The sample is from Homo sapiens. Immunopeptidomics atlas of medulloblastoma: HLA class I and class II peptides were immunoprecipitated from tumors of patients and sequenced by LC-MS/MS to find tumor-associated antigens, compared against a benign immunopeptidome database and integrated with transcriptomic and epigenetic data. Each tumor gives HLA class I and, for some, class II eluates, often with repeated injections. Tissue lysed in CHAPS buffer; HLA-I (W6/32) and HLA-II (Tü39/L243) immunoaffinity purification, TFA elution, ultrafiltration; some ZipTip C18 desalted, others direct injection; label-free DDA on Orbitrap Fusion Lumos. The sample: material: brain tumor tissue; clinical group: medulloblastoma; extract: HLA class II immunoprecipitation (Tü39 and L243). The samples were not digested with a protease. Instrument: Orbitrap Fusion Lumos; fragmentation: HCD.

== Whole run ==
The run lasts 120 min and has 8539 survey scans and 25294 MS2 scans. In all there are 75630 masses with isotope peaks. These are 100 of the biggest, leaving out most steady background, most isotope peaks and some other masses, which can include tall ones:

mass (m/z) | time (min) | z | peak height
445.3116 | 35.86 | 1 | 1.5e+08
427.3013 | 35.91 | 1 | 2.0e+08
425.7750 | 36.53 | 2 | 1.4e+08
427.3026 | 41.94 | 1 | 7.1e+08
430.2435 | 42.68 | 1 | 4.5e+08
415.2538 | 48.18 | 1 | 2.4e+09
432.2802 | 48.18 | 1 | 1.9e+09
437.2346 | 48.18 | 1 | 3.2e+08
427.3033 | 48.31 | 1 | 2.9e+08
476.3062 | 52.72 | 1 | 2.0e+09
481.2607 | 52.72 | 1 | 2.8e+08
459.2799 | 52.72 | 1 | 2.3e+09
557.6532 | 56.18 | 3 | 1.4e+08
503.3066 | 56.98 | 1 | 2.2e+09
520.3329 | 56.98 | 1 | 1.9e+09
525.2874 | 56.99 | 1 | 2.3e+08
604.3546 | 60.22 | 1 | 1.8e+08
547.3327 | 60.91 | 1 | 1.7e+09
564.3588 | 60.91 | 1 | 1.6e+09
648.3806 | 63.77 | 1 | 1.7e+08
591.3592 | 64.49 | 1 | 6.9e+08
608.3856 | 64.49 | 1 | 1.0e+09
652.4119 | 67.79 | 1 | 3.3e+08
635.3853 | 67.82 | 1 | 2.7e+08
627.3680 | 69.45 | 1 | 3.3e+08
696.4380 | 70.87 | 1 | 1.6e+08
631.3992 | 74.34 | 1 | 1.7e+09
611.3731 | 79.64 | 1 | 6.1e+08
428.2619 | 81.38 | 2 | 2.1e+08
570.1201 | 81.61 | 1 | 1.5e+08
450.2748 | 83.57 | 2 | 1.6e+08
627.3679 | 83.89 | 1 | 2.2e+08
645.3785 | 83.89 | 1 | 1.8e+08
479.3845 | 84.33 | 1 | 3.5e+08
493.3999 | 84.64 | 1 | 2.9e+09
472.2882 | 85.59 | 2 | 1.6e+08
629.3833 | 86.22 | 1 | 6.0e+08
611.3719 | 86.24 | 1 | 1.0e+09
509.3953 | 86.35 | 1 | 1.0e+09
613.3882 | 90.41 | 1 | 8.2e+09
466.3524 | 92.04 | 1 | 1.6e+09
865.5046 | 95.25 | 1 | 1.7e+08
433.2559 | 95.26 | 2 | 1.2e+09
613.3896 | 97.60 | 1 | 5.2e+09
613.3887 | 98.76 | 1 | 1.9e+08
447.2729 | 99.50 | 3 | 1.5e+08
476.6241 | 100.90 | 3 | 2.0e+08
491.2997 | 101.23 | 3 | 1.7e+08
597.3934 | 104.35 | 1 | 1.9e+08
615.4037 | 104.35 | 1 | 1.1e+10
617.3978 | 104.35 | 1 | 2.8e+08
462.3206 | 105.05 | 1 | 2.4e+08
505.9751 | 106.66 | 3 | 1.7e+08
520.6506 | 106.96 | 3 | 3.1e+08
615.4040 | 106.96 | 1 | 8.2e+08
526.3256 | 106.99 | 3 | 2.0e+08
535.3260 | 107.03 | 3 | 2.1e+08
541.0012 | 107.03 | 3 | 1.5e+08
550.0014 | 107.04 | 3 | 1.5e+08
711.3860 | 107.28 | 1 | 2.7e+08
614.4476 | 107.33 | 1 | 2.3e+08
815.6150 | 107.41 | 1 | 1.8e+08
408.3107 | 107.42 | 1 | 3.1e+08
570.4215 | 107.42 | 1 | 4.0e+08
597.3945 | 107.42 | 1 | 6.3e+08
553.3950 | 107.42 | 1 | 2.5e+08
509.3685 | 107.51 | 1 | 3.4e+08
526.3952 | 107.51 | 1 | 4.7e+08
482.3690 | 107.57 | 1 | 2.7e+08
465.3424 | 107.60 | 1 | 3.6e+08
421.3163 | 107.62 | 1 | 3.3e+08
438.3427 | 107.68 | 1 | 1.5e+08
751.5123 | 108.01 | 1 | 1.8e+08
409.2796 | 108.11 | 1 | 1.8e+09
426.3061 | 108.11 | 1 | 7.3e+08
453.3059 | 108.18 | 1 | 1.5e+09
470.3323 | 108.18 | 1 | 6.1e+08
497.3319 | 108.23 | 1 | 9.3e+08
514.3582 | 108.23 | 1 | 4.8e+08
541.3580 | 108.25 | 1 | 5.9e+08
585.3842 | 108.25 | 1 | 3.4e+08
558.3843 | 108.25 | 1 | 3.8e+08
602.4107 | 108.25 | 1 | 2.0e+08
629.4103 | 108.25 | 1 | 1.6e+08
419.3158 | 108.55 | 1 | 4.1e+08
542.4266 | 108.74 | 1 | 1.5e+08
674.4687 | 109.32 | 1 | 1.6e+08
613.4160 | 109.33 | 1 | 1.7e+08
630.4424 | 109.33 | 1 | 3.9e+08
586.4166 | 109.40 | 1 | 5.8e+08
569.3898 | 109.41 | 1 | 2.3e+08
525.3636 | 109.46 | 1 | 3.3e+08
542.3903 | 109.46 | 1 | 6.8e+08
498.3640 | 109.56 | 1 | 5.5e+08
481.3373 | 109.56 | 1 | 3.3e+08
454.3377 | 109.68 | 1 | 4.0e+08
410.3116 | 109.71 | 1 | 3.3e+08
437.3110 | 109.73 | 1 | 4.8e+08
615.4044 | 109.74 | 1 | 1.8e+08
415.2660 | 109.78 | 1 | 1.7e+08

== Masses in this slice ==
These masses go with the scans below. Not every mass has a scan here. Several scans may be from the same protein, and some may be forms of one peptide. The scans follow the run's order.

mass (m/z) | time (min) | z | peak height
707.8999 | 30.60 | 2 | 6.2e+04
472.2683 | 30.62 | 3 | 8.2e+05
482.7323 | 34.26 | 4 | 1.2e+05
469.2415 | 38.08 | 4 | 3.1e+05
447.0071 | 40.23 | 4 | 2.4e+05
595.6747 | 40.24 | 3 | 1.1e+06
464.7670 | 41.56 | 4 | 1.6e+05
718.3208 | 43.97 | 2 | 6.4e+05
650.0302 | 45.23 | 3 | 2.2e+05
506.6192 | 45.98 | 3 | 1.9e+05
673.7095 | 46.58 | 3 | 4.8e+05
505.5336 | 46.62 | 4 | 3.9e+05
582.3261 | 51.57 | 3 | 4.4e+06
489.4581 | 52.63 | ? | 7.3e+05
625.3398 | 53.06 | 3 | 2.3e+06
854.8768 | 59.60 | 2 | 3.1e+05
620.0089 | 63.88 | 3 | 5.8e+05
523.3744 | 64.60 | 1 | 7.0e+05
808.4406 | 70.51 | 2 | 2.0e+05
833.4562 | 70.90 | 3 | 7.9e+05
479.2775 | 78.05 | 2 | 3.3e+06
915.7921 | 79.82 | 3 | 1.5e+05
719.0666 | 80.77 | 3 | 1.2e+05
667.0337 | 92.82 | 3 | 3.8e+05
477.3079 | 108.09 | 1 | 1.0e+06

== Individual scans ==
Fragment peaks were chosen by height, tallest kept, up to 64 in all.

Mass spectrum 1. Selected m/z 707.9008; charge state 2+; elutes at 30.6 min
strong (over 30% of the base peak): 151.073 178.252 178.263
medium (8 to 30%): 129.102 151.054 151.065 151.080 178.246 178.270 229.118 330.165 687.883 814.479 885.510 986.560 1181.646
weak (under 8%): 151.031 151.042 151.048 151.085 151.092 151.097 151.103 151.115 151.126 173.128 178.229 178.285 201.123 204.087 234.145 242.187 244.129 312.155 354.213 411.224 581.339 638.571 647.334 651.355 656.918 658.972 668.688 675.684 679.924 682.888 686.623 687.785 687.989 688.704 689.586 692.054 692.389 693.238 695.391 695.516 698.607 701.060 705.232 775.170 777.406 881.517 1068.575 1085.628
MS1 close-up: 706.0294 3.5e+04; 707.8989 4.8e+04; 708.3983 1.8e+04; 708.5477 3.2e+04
Shortlist:
#1 LDTVTAPQKNLKS (prob. 99%)
Protein: Pigment epithelium-derived factor (SERPINF1, P36955)
Annotation:
a2	201.123
b2	229.118
y2	234.145
b3-18	312.155
b3	330.165
int(PQK)	354.213
b4-18	411.224
int(PQKNL)	581.339
y12(2+)	651.355
y7	814.479
y8	885.510
y9	986.560
b10	1068.575
y10	1085.628
b11	1181.646

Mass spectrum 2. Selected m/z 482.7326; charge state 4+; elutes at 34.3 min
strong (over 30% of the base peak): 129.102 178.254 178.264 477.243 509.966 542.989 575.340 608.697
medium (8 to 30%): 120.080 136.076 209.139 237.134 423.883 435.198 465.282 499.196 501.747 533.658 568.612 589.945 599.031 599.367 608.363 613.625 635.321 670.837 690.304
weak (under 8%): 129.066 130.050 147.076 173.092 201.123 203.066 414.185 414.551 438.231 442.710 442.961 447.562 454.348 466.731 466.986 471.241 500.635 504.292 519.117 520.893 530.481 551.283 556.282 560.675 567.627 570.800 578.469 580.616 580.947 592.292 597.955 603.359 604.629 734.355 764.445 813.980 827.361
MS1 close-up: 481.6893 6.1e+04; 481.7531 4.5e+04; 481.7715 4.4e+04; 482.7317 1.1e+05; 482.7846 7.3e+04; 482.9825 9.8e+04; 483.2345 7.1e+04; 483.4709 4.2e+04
Shortlist:
#1 HVM[Oxidation]DYRALVHERDEAA (prob. 90%)
Protein: Proteasome activator complex subunit 2 (PSME2, Q9UL46)
Annotation:
Imm-Y	136.076
a2	209.139
b2	237.134
y7(2+)	414.185
b4-64	435.198
precursor-64(4+)	466.731
precursor-64(4+) M+1	466.986
y12(3+)	477.243
b4	499.196
b8(2+)	501.747
int(YRAL)	504.292
b9(2+)	551.283
b14(3+)	589.945
b15(3+)	613.625
y6	690.304
y7	827.361

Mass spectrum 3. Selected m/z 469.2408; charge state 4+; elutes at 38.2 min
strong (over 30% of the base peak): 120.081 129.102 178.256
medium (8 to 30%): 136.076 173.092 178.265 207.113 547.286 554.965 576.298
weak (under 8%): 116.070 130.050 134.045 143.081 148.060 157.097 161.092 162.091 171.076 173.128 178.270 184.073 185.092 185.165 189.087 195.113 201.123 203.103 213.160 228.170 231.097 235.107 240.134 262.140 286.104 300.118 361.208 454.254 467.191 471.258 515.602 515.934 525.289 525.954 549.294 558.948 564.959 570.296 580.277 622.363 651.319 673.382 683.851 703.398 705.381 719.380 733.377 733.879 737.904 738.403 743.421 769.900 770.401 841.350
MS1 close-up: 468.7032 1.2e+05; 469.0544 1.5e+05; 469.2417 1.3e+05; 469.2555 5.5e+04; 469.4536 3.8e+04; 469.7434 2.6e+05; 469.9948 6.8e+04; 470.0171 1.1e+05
Shortlist:
#1 FSTEFQRM[Oxidation]KTLQVKD (prob. 99%)
Protein: Macrophage-expressed gene 1 protein (MPEG1, Q2M385)
Annotation:
Imm-F	120.081
y1	134.045
a2	207.113
b2	235.107
y2	262.140
y3	361.208
y4-18	471.258
y13(3+)	547.286
y14(3+)	576.298
y11-64(2+)	673.382
y6	703.398
y11(2+)	705.381
y12-64(2+)	737.904
y12-64(2+) M+1	738.403
y12(2+)	769.900
y12(2+) M+1	770.401

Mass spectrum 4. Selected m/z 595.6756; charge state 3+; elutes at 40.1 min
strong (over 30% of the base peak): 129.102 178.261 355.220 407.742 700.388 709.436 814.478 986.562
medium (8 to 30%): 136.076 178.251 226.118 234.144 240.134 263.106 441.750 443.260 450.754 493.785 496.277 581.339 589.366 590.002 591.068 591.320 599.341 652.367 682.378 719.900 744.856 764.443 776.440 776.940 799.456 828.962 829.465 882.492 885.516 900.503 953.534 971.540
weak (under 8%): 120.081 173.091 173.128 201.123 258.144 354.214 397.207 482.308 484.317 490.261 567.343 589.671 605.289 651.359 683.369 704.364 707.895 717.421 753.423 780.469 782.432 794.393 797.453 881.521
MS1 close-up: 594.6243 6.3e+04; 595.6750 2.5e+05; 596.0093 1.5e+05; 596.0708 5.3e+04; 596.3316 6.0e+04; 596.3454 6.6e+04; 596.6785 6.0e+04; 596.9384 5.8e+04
Against scan 1, this peptide measures about 370.22 Da heavier. Shared peaks include scan 1's y2, y7, y8, y9 and y12(2+). Moved by the same mass: that scan's b2 to 599.341 (b5 here), b3 to 700.388 (b6 here).
Shortlist:
#1 KELLDTVTAPQKNLKS (prob. 99%)
Protein: Pigment epithelium-derived factor (SERPINF1, P36955)
Annotation:
int(TA)	173.091
int(TV-28)	173.128
int(TV)	201.123
int(PQ)	226.118
y2	234.144
b2-18	240.134
b2	258.144
int(PQK)	354.214
y7(2+)	407.742
b8-18(2+)	441.750
y8(2+)	443.260
b8(2+)	450.754
b4	484.317
y9(2+)	493.785
int(PQKNL)	581.339
y5	589.366
precursor-18(3+)	589.671
precursor-17(3+)	590.002
b5	599.341
y12(2+)	651.359
b6-18	682.378
b6	700.388
y13(2+)	707.895
int(PQKNLK)	709.436
y6	717.421
b13(2+)	719.900
y14(2+)	764.443
b14(2+)	776.440
b14(2+) M+1	776.940
b7-17	782.432
y7-17	797.453
b7	799.456
y7	814.478
y15(2+)	828.962
y15(2+) M+1	829.465
b8-18	882.492
y8	885.516
b8	900.503
b9-18	953.534
b9	971.540
y9	986.562

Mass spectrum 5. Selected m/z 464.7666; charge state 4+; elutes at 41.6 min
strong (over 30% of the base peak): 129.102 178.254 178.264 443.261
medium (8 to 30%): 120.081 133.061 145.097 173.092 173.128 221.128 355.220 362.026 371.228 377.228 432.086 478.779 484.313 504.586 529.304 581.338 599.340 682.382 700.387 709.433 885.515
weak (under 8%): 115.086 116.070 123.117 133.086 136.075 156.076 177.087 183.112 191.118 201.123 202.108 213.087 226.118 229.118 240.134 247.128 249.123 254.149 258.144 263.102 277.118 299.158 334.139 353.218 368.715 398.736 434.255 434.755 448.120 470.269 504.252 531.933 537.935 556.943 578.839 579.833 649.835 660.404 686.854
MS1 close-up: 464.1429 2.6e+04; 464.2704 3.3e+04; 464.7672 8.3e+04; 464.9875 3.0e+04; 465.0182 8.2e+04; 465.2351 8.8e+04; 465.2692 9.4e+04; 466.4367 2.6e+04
Relative to scan 4, the neutral mass is about 71.03 Da heavier. Shared peaks include that scan's b2, b4, b5 and b6. Moved by the same mass, divided by the ion's charge: that scan's y5 to 660.404 (y6 here), y7 to 885.515 (y8 here), y7(2+) to 443.261 (y8(2+) here), y8(2+) to 478.779 (y9(2+) here), y9(2+) to 529.304 (y10(2+) here).
Shortlist:
#1 KELLDTVTAPQKNLKSA (prob. 99%)
Protein: Pigment epithelium-derived factor (SERPINF1, P36955)
Annotation:
y2	177.087
y4-17(2+)	201.123
b2-18	240.134
b2	258.144
b3-18	353.218
b3	371.228
y8-18(2+)	434.255
y8-18(2+) M+1	434.755
y8(2+)	443.261
y9-17(2+)	470.269
y9(2+)	478.779
b4	484.313
y10(2+)	529.304
y11(2+)	578.839
int(PQKNL)	581.338
b5	599.340
y6	660.404
b6-18	682.382
b6	700.387
int(PQKNLK)	709.433
y8	885.515

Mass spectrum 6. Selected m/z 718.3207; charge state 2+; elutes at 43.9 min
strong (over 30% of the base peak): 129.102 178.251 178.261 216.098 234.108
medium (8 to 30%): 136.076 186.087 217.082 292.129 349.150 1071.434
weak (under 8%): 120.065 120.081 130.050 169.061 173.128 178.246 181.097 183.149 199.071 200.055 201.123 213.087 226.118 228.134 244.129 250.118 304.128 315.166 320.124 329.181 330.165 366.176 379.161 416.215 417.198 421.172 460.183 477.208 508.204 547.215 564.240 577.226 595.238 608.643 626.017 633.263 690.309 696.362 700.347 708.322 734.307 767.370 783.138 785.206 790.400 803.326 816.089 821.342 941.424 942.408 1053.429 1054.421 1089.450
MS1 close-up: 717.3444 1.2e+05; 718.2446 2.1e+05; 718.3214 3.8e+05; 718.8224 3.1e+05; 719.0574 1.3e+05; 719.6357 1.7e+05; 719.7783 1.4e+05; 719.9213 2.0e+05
Shortlist:
#1 ANYQSSTSYSINT (prob. 99%)
Protein: Macrophage-expressed gene 1 protein (MPEG1, Q2M385)
Annotation:
y1	120.065
Imm-Y	136.076
b2-17	169.061
int(SI-28)	173.128
b2	186.087
int(SI)	201.123
y2-18	216.098
y2-17	217.082
int(IN)	228.134
y2	234.108
int(YQ)	292.129
int(SIN)	315.166
y3-18	329.181
y3-17	330.165
b3	349.150
int(YQS)	379.161
y4-18	416.215
y4-17	417.198
b4-17	460.183
b4	477.208
b5-17	547.215
b5	564.240
b6-18	633.263
b7-18	734.307
b8-18	821.342
y9-18	941.424
y9-17	942.408
b10-18	1071.434
b10	1089.450

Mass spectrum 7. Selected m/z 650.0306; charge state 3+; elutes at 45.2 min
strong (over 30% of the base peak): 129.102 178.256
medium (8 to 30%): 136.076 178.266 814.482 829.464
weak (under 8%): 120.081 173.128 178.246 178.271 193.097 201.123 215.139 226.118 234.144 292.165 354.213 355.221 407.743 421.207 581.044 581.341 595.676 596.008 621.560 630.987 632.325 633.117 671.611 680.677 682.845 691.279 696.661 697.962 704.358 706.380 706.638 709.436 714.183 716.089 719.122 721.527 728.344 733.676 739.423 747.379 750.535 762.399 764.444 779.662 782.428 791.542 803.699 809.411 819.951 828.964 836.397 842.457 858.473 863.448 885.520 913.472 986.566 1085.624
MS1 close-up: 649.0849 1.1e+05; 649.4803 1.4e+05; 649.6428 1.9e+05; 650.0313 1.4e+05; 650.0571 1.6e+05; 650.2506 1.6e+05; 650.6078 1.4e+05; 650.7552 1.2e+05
Against scan 4, this peptide measures about 163.07 Da heavier. The peaks in common include that scan's y2, y7, y7(2+), y8, y9, y14(2+) and y15(2+). Shifted by that mass: that scan's b2 to 421.207 (b3 here), b5 to 762.399 (b6 here), b6 to 863.448 (b7 here).
Shortlist:
#1 YKELLDTVTAPQKNLKS (prob. 99%)
Protein: Pigment epithelium-derived factor (SERPINF1, P36955)
Annotation:
Imm-Y	136.076
y2	234.144
b2	292.165
int(PQK)	354.213
y7(2+)	407.743
b3	421.207
int(PQKNL)	581.341
y16(3+)	595.676
y16(3+) M+1	596.008
int(PQKNLK)	709.436
b6	762.399
y14(2+)	764.444
y7	814.482
y15-18(2+)	819.951
y15(2+)	828.964
y15(2+) M+1	829.464
b7	863.448
y8	885.520
y9	986.566
y10	1085.624

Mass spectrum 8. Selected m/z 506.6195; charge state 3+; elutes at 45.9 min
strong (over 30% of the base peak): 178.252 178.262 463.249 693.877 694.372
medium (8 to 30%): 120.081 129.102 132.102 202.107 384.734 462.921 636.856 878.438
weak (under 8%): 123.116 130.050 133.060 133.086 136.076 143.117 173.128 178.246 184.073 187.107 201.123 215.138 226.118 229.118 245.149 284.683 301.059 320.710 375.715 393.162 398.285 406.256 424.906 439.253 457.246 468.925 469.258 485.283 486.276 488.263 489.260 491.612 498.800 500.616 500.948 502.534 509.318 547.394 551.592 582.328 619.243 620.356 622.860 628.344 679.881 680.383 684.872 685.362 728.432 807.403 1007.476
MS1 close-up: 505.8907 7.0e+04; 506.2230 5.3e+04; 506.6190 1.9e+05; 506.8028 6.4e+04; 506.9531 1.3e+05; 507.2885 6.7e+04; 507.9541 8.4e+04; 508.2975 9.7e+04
Shortlist:
#1 RIKLEAERFENL (prob. 99%)
Protein: Serine--tRNA ligase, cytoplasmic (SARS1, P49591)
Annotation:
Imm-F	120.081
y1	132.102
y2-17	229.118
b5(2+)	320.710
b3	398.285
b8(2+)	498.800
precursor-18(3+)	500.616
precursor-17(3+)	500.948
b10-17(2+)	628.344
b10(2+)	636.856
b11-18(2+)	684.872
b11-17(2+)	685.362
b11(2+)	693.877
y6	807.403
y7	878.438
y8	1007.476

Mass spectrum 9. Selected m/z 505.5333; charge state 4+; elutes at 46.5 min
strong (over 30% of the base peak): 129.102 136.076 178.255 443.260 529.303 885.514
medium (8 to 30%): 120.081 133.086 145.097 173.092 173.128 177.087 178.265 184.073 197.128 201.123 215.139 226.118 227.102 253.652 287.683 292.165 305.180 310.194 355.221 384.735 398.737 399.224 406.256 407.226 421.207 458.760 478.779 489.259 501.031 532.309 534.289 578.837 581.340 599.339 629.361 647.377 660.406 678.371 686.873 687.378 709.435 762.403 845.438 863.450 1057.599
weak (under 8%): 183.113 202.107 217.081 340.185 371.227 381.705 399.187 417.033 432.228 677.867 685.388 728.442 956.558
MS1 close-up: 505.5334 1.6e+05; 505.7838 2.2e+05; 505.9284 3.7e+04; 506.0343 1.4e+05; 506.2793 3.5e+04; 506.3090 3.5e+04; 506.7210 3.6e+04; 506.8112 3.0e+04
Against scan 7, the neutral mass is about 71.03 Da heavier. Recurring here: scan 7's b2, b3, b6 and b7. Shifted by that mass, divided by the ion's charge: scan 7's y2 to 305.180 (y3 here), y7 to 885.514 (y8 here), y7(2+) to 443.260 (y8(2+) here), y8 to 956.558 (y9 here), y9 to 1057.599 (y10 here).
Shortlist:
#1 YKELLDTVTAPQKNLKSA (prob. 99%)
Protein: Pigment epithelium-derived factor (SERPINF1, P36955)
Annotation:
Imm-Y	136.076
int(TA-28)	145.097
int(TA)	173.092
y2	177.087
y4-17(2+)	201.123
int(DT)	217.081
int(PQ)	226.118
b2	292.165
y3	305.180
int(KEL)	371.227
b6(2+)	381.705
b3	421.207
b7(2+)	432.228
y8(2+)	443.260
y9(2+)	478.779
precursor-18(4+)	501.031
y10(2+)	529.303
y5	532.309
b4	534.289
y11(2+)	578.837
int(PQKNL)	581.340
y12(2+)	629.361
b5	647.377
y6	660.406
y13-18(2+)	677.867
y13-18(2+) M+1	678.371
y13(2+)	686.873
y13(2+) M+1	687.378
int(PQKNLK)	709.435
b6	762.403
b7-18	845.438
b7	863.450
y8	885.514
y9	956.558
y10	1057.599

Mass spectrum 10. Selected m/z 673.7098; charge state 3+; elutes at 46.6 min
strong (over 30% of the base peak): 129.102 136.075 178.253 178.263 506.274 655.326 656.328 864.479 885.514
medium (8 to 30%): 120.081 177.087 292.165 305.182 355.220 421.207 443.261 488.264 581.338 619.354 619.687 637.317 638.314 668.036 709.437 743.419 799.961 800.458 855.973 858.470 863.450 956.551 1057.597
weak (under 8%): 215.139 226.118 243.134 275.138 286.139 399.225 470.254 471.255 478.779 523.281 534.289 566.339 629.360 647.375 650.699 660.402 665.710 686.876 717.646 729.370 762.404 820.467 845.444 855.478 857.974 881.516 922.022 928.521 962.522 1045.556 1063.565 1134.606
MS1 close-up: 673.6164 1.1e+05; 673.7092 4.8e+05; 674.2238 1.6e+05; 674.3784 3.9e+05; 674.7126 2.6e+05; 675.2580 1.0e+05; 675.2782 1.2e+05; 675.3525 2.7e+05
Same neutral mass as scan 9, in a different charge state and at about the same time. Recurring here: that scan's y6, y8, y8(2+), y9, y9(2+), y10, y12(2+) and y13(2+).
Shortlist:
#1 YKELLDTVTAPQKNLKSA (prob. 99%)
Protein: Pigment epithelium-derived factor (SERPINF1, P36955)
Annotation:
Imm-Y	136.075
y2	177.087
int(EL-28)	215.139
int(PQ)	226.118
int(EL)	243.134
b2-17	275.138
b2	292.165
y3	305.182
b3	421.207
y8(2+)	443.261
y9(2+)	478.779
b9-18(2+)	523.281
b4	534.289
int(PQKNL)	581.338
y17(3+)	619.354
y17(3+) M+1	619.687
y12(2+)	629.360
b5	647.375
y6	660.402
precursor-17(3+)	668.036
y13(2+)	686.876
int(PQKNLK)	709.437
y14(2+)	743.419
b6	762.404
y15(2+)	799.961
y15(2+) M+1	800.458
b7-18	845.444
y16-18(2+)	855.478
y16-17(2+)	855.973
b15(2+)	857.974
b15(2+) M+1	858.470
b7	863.450
y16(2+)	864.479
y8	885.514
b16(2+)	922.022
y17(2+)	928.521
y9	956.551
b8	962.522
b9-18	1045.556
y10	1057.597
b9	1063.565
b10	1134.606

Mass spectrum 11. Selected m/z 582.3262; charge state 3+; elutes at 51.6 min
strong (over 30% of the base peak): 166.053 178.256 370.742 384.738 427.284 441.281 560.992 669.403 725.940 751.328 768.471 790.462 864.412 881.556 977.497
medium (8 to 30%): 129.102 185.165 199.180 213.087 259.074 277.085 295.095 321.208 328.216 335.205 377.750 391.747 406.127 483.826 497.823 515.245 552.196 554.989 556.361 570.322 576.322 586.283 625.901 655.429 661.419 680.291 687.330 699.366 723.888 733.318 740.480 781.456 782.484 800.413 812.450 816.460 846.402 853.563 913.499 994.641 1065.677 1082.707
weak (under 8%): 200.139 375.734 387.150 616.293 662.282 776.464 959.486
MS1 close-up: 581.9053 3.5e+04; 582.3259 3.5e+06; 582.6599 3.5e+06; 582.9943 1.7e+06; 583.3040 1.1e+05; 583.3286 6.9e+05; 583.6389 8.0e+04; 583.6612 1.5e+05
Shortlist:
#1 [Acetyl]-ASKRALVILAKGAEEM[Oxidation] (prob. 99%)
Protein: Parkinson disease protein 7 (PARK7, Q99497)
Annotation:
y1	166.053
int(AK)	200.139
y2-18	277.085
y2	295.095
b6(2+)	335.205
b7-18(2+)	375.734
b7(2+)	384.738
int(GAEE)	387.150
y3-18	406.127
b8(2+)	441.281
b9(2+)	497.823
y5	552.196
precursor-64(3+)	560.992
precursor-18(3+)	576.322
y6-64	616.293
b12(2+)	625.901
b13(2+)	661.419
y6-18	662.282
b6	669.403
y6	680.291
y7-64	687.330
b14(2+)	725.940
y7-18	733.318
a7	740.480
y7	751.328
b7	768.471
b15-18(2+)	781.456
b15(2+)	790.462
y8-64	800.413
y15(2+)	816.460
y8-18	846.402
a8	853.563
y8	864.412
b8	881.556
y9-64	913.499
y9-18	959.486
y9	977.497
b9	994.641
b10	1065.677

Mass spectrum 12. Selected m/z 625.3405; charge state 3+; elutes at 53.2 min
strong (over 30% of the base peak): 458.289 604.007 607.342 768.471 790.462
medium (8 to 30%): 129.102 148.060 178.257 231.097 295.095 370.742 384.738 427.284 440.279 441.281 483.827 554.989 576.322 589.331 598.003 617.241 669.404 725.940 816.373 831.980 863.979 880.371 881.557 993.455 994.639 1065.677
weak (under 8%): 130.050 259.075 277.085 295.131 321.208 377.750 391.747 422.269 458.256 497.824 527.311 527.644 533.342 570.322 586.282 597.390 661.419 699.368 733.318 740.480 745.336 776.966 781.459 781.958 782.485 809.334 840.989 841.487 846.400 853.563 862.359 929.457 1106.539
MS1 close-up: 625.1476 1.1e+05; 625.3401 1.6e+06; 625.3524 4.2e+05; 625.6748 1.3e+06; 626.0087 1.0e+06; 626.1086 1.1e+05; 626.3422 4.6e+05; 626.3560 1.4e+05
Relative to scan 11, the neutral mass is about 129.04 Da heavier. Recurring here: that scan's b8, b8(2+), b9, b9(2+), b10, b13(2+), b14(2+) and b15(2+). Moved by the same mass: that scan's y1 to 295.095 (y2 here), y6 to 809.334 (y7 here), y7 to 880.371 (y8 here), y8 to 993.455 (y9 here), y9 to 1106.539 (y10 here).
Shortlist:
#1 [Acetyl]-ASKRALVILAKGAEEM[Oxidation]E (prob. 99%)
Protein: Parkinson disease protein 7 (PARK7, Q99497)
Annotation:
y1-18	130.050
y1	148.060
y2-64	231.097
y2-18	277.085
y2	295.095
b7(2+)	384.738
b8(2+)	441.281
b9(2+)	497.824
b10(2+)	533.342
b11(2+)	597.390
precursor-64(3+)	604.007
y6-64	617.241
b13(2+)	661.419
b6	669.404
b14(2+)	725.940
a7	740.480
y7-64	745.336
b7	768.471
b15-18(2+)	781.459
b15-18(2+) M+1	781.958
b15(2+)	790.462
y7	809.334
y8-64	816.373
a8	853.563
y8-18	862.359
b16(2+)	863.979
y8	880.371
b8	881.557
y9-64	929.457
y9	993.455
b9	994.639
b10	1065.677
y10	1106.539

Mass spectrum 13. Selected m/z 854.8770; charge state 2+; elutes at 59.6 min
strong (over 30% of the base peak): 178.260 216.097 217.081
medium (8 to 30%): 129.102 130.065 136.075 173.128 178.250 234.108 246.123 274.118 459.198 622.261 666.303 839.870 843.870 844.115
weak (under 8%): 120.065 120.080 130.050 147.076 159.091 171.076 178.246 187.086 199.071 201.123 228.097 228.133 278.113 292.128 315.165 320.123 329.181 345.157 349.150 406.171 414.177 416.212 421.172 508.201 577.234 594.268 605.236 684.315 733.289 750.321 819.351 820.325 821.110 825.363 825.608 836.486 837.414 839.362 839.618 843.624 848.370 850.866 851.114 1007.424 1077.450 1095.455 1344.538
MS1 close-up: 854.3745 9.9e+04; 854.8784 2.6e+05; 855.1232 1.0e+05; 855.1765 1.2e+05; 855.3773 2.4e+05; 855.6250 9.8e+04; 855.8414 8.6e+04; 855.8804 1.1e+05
Relative to scan 6, the neutral mass is about 273.11 Da heavier. Recurring here: scan 6's y1 and y2. Moved by the same mass: scan 6's b2 to 459.198 (b4 here), b3 to 622.261 (b5 here), b4 to 750.321 (b6 here).
Shortlist:
#1 SWANYQSSTSYSINT (prob. 99%)
Protein: Macrophage-expressed gene 1 protein (MPEG1, Q2M385)
Annotation:
y1	120.065
Imm-Y	136.075
Imm-W	159.091
int(SI-28)	173.128
int(SI)	201.123
y2-18	216.097
y2-17	217.081
int(IN)	228.133
y2	234.108
a2	246.123
b2	274.118
int(NY)	278.113
int(YQ)	292.128
int(SIN)	315.165
y3-18	329.181
b3	345.157
int(ANY)	349.150
int(NYQ)	406.171
y4-18	416.212
b4	459.198
a5	594.268
b5-17	605.236
b5	622.261
y6-18	666.303
y6	684.315
b6-17	733.289
b6	750.321
b7-17	820.325
b9-18	1007.424
b12-18	1344.538

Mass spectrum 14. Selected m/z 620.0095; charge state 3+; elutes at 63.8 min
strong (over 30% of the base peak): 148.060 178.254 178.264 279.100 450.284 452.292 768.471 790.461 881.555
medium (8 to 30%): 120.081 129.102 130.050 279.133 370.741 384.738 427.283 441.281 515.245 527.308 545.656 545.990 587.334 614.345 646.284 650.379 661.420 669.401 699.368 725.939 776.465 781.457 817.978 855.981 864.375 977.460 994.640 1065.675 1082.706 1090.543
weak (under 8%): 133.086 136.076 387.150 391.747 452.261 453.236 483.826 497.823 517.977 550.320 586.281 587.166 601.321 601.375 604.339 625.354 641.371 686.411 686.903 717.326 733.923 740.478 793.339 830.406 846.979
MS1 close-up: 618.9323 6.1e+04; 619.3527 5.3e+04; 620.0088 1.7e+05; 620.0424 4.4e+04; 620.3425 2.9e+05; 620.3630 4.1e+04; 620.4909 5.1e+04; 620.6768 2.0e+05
Relative to scan 12, this peptide measures about 15.99 Da lighter. The peaks in common include that scan's b8(2+), b9, b9(2+), b10, b13(2+), b14(2+), b15(2+) and y1. Moved by the same mass, divided by the ion's charge: that scan's b16(2+) to 855.981, y2 to 279.100, y7 to 793.339, y8 to 864.375, y9 to 977.460.
Shortlist:
#1 [Acetyl]-ASKRALVILAKGAEEME (prob. 99%)
Protein: Parkinson disease protein 7 (PARK7, Q99497)
Annotation:
y1-18	130.050
y1	148.060
y2	279.100
b7(2+)	384.738
int(GAEE)	387.150
b8(2+)	441.281
b9(2+)	497.823
b13(2+)	661.420
b6	669.401
b14(2+)	725.939
a7	740.478
b7	768.471
b15-18(2+)	781.457
b15(2+)	790.461
y7	793.339
b16-18(2+)	846.979
b16(2+)	855.981
y8	864.375
b8	881.555
y9	977.460
b9	994.640
b10	1065.675
y10	1090.543

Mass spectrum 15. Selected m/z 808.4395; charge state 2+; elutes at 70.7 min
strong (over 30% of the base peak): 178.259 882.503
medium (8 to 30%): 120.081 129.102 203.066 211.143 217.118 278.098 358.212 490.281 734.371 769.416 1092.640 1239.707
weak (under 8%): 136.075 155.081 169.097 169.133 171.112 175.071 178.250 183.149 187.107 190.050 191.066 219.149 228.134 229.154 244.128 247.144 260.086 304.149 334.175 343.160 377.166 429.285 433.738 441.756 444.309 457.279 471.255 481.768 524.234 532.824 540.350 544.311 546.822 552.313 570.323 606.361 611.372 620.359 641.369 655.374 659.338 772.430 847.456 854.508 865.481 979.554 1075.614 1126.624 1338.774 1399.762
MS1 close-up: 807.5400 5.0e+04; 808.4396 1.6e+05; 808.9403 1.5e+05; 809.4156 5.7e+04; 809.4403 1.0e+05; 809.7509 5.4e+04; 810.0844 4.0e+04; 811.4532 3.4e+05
Shortlist:
#1 INDKVAQLPLFVSDG (prob. 99%)
Protein: Neuronal pentraxin-2 (NPTX2, P47972)
Annotation:
Imm-F	120.081
int(VS-18)	169.097
int(VA)	171.112
int(SD-28)	175.071
int(LP-28)	183.149
int(VS)	187.107
y2	191.066
int(SD)	203.066
int(LP)	211.143
int(FV-28)	219.149
b2	228.134
int(DK)	244.128
int(FV)	247.144
y3-18	260.086
y3	278.098
int(FVS)	334.175
b3	343.160
int(PLF)	358.212
y4	377.166
b8(2+)	441.756
int(PLFV)	457.279
b4	471.255
b9-17(2+)	481.768
b9(2+)	490.281
y5	524.234
int(PLFVS)	544.311
b10(2+)	546.822
b5-18	552.313
b5	570.323
b11(2+)	620.359
int(PLFVSD)	659.338
y7	734.371
b7	769.416
y8	847.456
a8	854.508
b8-17	865.481
b8	882.503
b9	979.554
b10-17	1075.614
b10	1092.640
b11	1239.707
b12	1338.774

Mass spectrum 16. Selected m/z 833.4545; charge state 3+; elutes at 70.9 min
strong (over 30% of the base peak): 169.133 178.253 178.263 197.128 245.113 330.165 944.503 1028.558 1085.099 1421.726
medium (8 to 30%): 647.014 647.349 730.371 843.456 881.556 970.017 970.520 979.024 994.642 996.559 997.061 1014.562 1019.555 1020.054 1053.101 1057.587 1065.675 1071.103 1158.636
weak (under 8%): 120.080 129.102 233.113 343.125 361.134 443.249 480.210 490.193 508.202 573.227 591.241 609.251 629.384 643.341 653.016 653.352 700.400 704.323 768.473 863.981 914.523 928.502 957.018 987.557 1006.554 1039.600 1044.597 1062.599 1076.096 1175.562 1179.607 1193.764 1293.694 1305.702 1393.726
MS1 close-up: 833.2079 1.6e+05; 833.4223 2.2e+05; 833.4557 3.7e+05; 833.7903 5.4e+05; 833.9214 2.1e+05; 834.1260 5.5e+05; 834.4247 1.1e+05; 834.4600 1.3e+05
Relative to scan 12, this peptide measures about 624.34 Da heavier. Recurring here: scan 12's b7, b8, b9, b10 and b16(2+).
Shortlist:
#1 [Acetyl]-ASKRALVILAKGAEEM[Oxidation]ETVIPVD (prob. 70%)
#2 ASK[Acetyl]RALVILAKGAEEM[Oxidation]ETVIPVD (prob. 25%)
The doubt is over which residue is modified.
Protein: Parkinson disease protein 7 (PARK7, Q99497)
Annotation, assuming the first:
y2	233.113
y3	330.165
y4	443.249
b7	768.473
b16(2+)	863.981
b8	881.556
b17(2+)	928.502
b18-18(2+)	970.017
b18-17(2+)	970.520
b18(2+)	979.024
b9	994.642
b19-18(2+)	1019.555
b19-17(2+)	1020.054
b19(2+)	1028.558
b10	1065.675
b20-18(2+)	1076.096
b20(2+)	1085.099
b11	1193.764

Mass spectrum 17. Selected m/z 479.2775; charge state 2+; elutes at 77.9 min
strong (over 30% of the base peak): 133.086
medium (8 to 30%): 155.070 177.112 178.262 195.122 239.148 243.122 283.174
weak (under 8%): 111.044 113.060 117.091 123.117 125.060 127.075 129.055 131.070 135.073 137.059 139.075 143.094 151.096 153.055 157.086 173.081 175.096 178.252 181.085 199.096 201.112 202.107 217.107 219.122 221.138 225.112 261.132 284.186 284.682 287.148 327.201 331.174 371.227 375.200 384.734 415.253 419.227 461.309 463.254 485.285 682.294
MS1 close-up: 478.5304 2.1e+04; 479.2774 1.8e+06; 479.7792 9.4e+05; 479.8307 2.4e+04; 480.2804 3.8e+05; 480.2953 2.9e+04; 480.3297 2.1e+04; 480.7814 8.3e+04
Shortlist: unassigned

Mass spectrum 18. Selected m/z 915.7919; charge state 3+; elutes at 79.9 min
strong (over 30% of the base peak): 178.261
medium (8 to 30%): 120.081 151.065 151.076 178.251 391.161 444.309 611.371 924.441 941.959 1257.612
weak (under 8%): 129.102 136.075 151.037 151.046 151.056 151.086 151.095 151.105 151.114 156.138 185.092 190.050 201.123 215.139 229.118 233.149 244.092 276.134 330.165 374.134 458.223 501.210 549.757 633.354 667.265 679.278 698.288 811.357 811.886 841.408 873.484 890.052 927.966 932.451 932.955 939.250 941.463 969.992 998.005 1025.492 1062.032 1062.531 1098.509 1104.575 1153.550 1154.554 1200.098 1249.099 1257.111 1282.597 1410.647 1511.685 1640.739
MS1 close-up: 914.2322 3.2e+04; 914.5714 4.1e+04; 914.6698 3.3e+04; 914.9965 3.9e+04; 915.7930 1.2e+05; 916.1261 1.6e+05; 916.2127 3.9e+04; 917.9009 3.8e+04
Shortlist:
#1 [Acetyl]-AAPEERDLTQEQTEKLLQFQDLT (prob. 99%)
Protein: FAS-associated factor 2 (FAF2, Q96CS3)
Annotation:
Imm-F	120.081
b2	185.092
y2-18	215.139
y2	233.149
y3-18	330.165
int(FQD)	391.161
y4-18	458.223
b7	811.357
b8	924.441
b16-18(2+)	932.451
b16-17(2+)	932.955
b16(2+)	941.463
b16(2+) M+1	941.959
b17(2+)	998.005
b9	1025.492
b18(2+)	1062.032
b18(2+) M+1	1062.531
b10	1153.550
b10 M+1	1154.554
b21(2+)	1257.111
b11	1282.597
b12	1410.647
b13	1511.685
b14	1640.739

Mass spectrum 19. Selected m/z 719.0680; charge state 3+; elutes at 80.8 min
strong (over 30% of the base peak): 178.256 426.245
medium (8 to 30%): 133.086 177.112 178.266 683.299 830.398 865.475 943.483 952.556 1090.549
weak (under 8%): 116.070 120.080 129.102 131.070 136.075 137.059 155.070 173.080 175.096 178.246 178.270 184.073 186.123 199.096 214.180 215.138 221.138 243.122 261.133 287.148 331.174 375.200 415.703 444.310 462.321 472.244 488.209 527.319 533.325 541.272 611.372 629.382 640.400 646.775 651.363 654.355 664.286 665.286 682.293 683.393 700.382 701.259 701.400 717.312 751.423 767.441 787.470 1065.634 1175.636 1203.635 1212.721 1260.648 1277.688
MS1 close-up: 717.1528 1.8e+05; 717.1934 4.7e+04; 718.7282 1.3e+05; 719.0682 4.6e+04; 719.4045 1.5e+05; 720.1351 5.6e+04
Shortlist:
#1 RDTDTGALLFIGKILDPRGP (prob. 99%)
Protein: Pigment epithelium-derived factor (SERPINF1, P36955)
Annotation:
y1	116.070
Imm-F	120.080
int(GK)	186.123
b8(2+)	415.703
y4	426.245
b9(2+)	472.244
b4	488.209
y10(2+)	533.325
y5	541.272
y6	654.355
b7	717.312
b14(2+)	751.423
y7	767.441
b8	830.398
b16(2+)	865.475
b9	943.483
y9	952.556
y10	1065.634
b10	1090.549
a11	1175.636
b11	1203.635
b12	1260.648

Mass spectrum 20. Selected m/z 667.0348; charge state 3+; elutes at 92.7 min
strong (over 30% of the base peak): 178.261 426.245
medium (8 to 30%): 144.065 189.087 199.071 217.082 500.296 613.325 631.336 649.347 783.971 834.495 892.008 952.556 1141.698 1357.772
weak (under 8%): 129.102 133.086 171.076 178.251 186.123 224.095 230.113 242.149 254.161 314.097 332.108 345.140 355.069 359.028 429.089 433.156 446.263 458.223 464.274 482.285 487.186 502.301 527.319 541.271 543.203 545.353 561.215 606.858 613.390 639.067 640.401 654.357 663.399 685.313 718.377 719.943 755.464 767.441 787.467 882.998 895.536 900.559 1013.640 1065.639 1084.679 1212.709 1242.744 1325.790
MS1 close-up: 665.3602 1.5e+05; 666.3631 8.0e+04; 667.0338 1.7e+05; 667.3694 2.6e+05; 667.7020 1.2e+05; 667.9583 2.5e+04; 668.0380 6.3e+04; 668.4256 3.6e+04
Compared with scan 19, the neutral mass is about 156.10 Da lighter. Recurring here: that scan's y4, y5, y6, y7, y9 and y10. Shifted by that mass: that scan's b4 to 332.108 (b3 here), b7 to 561.215 (b6 here).
Shortlist:
#1 DTDTGALLFIGKILDPRGP (prob. 99%)
Protein: Pigment epithelium-derived factor (SERPINF1, P36955)
Annotation:
int(GK)	186.123
a2	189.087
b2-18	199.071
b2	217.082
int(TGA)	230.113
int(GAL)	242.149
int(PR)	254.161
b3-18	314.097
b3	332.108
int(DTGA)	345.140
y4	426.245
b4	433.156
y5	541.271
b6-18	543.203
b6	561.215
y11(2+)	606.858
y6	654.357
y12(2+)	663.399
y13(2+)	719.943
y14(2+)	755.464
y7	767.441
y15(2+)	783.971
y16(2+)	834.495
y17-18(2+)	882.998
y17(2+)	892.008
y8	895.536
y9	952.556
y10	1065.639
y11	1212.709
y12	1325.790

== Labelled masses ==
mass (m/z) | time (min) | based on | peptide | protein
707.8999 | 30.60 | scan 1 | LDTVTAPQKNLKS | SERPINF1
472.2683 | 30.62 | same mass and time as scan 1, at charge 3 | LDTVTAPQKNLKS | SERPINF1
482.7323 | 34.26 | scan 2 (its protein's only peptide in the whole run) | HVM[Oxidation]DYRALVHERDEAA | PSME2 (rests on one peptide)
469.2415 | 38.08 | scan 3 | FSTEFQRM[Oxidation]KTLQVKD | MPEG1
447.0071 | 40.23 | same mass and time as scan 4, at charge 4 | KELLDTVTAPQKNLKS | SERPINF1
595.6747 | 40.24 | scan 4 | KELLDTVTAPQKNLKS | SERPINF1
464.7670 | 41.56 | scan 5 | KELLDTVTAPQKNLKSA | SERPINF1
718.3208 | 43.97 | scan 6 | ANYQSSTSYSINT | MPEG1
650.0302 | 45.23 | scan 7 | YKELLDTVTAPQKNLKS | SERPINF1
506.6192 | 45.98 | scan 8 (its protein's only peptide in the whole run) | RIKLEAERFENL | SARS1 (rests on one peptide)
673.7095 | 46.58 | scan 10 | YKELLDTVTAPQKNLKSA | SERPINF1
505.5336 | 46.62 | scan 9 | YKELLDTVTAPQKNLKSA | SERPINF1
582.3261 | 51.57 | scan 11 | [Acetyl]-ASKRALVILAKGAEEM[Oxidation] | PARK7
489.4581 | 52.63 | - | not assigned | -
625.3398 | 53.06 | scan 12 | [Acetyl]-ASKRALVILAKGAEEM[Oxidation]E | PARK7
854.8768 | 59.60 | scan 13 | SWANYQSSTSYSINT | MPEG1
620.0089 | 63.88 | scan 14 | [Acetyl]-ASKRALVILAKGAEEME | PARK7
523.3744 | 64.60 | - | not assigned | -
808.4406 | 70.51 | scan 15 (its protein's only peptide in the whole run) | INDKVAQLPLFVSDG | NPTX2 (rests on one peptide)
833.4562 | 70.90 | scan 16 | [Acetyl]-ASKRALVILAKGAEEM[Oxidation]ETVIPVD (site uncertain) | PARK7
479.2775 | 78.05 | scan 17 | not assigned | -
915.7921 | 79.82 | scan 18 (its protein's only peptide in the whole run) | [Acetyl]-AAPEERDLTQEQTEKLLQFQDLT | FAF2 (rests on one peptide)
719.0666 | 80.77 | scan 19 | RDTDTGALLFIGKILDPRGP | SERPINF1
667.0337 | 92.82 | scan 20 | DTDTGALLFIGKILDPRGP | SERPINF1
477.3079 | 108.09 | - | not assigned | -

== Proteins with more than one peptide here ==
- Scans 1, 4, 5, 7, 9, 10, 19 and 20: 7 peptides of Pigment epithelium-derived factor (SERPINF1, P36955). These scans cover residues 122-139 and 399-418 of its 418 residues.
- Scans 3, 6 and 13: 3 peptides of Macrophage-expressed gene 1 protein (MPEG1, Q2M385). These scans cover residues 103-117 and 129-143 of its 716 residues.
- Scans 11, 12, 14 and 16: 3 peptides of Parkinson disease protein 7 (PARK7, Q99497). These scans cover residues 2-24 of its 189 residues.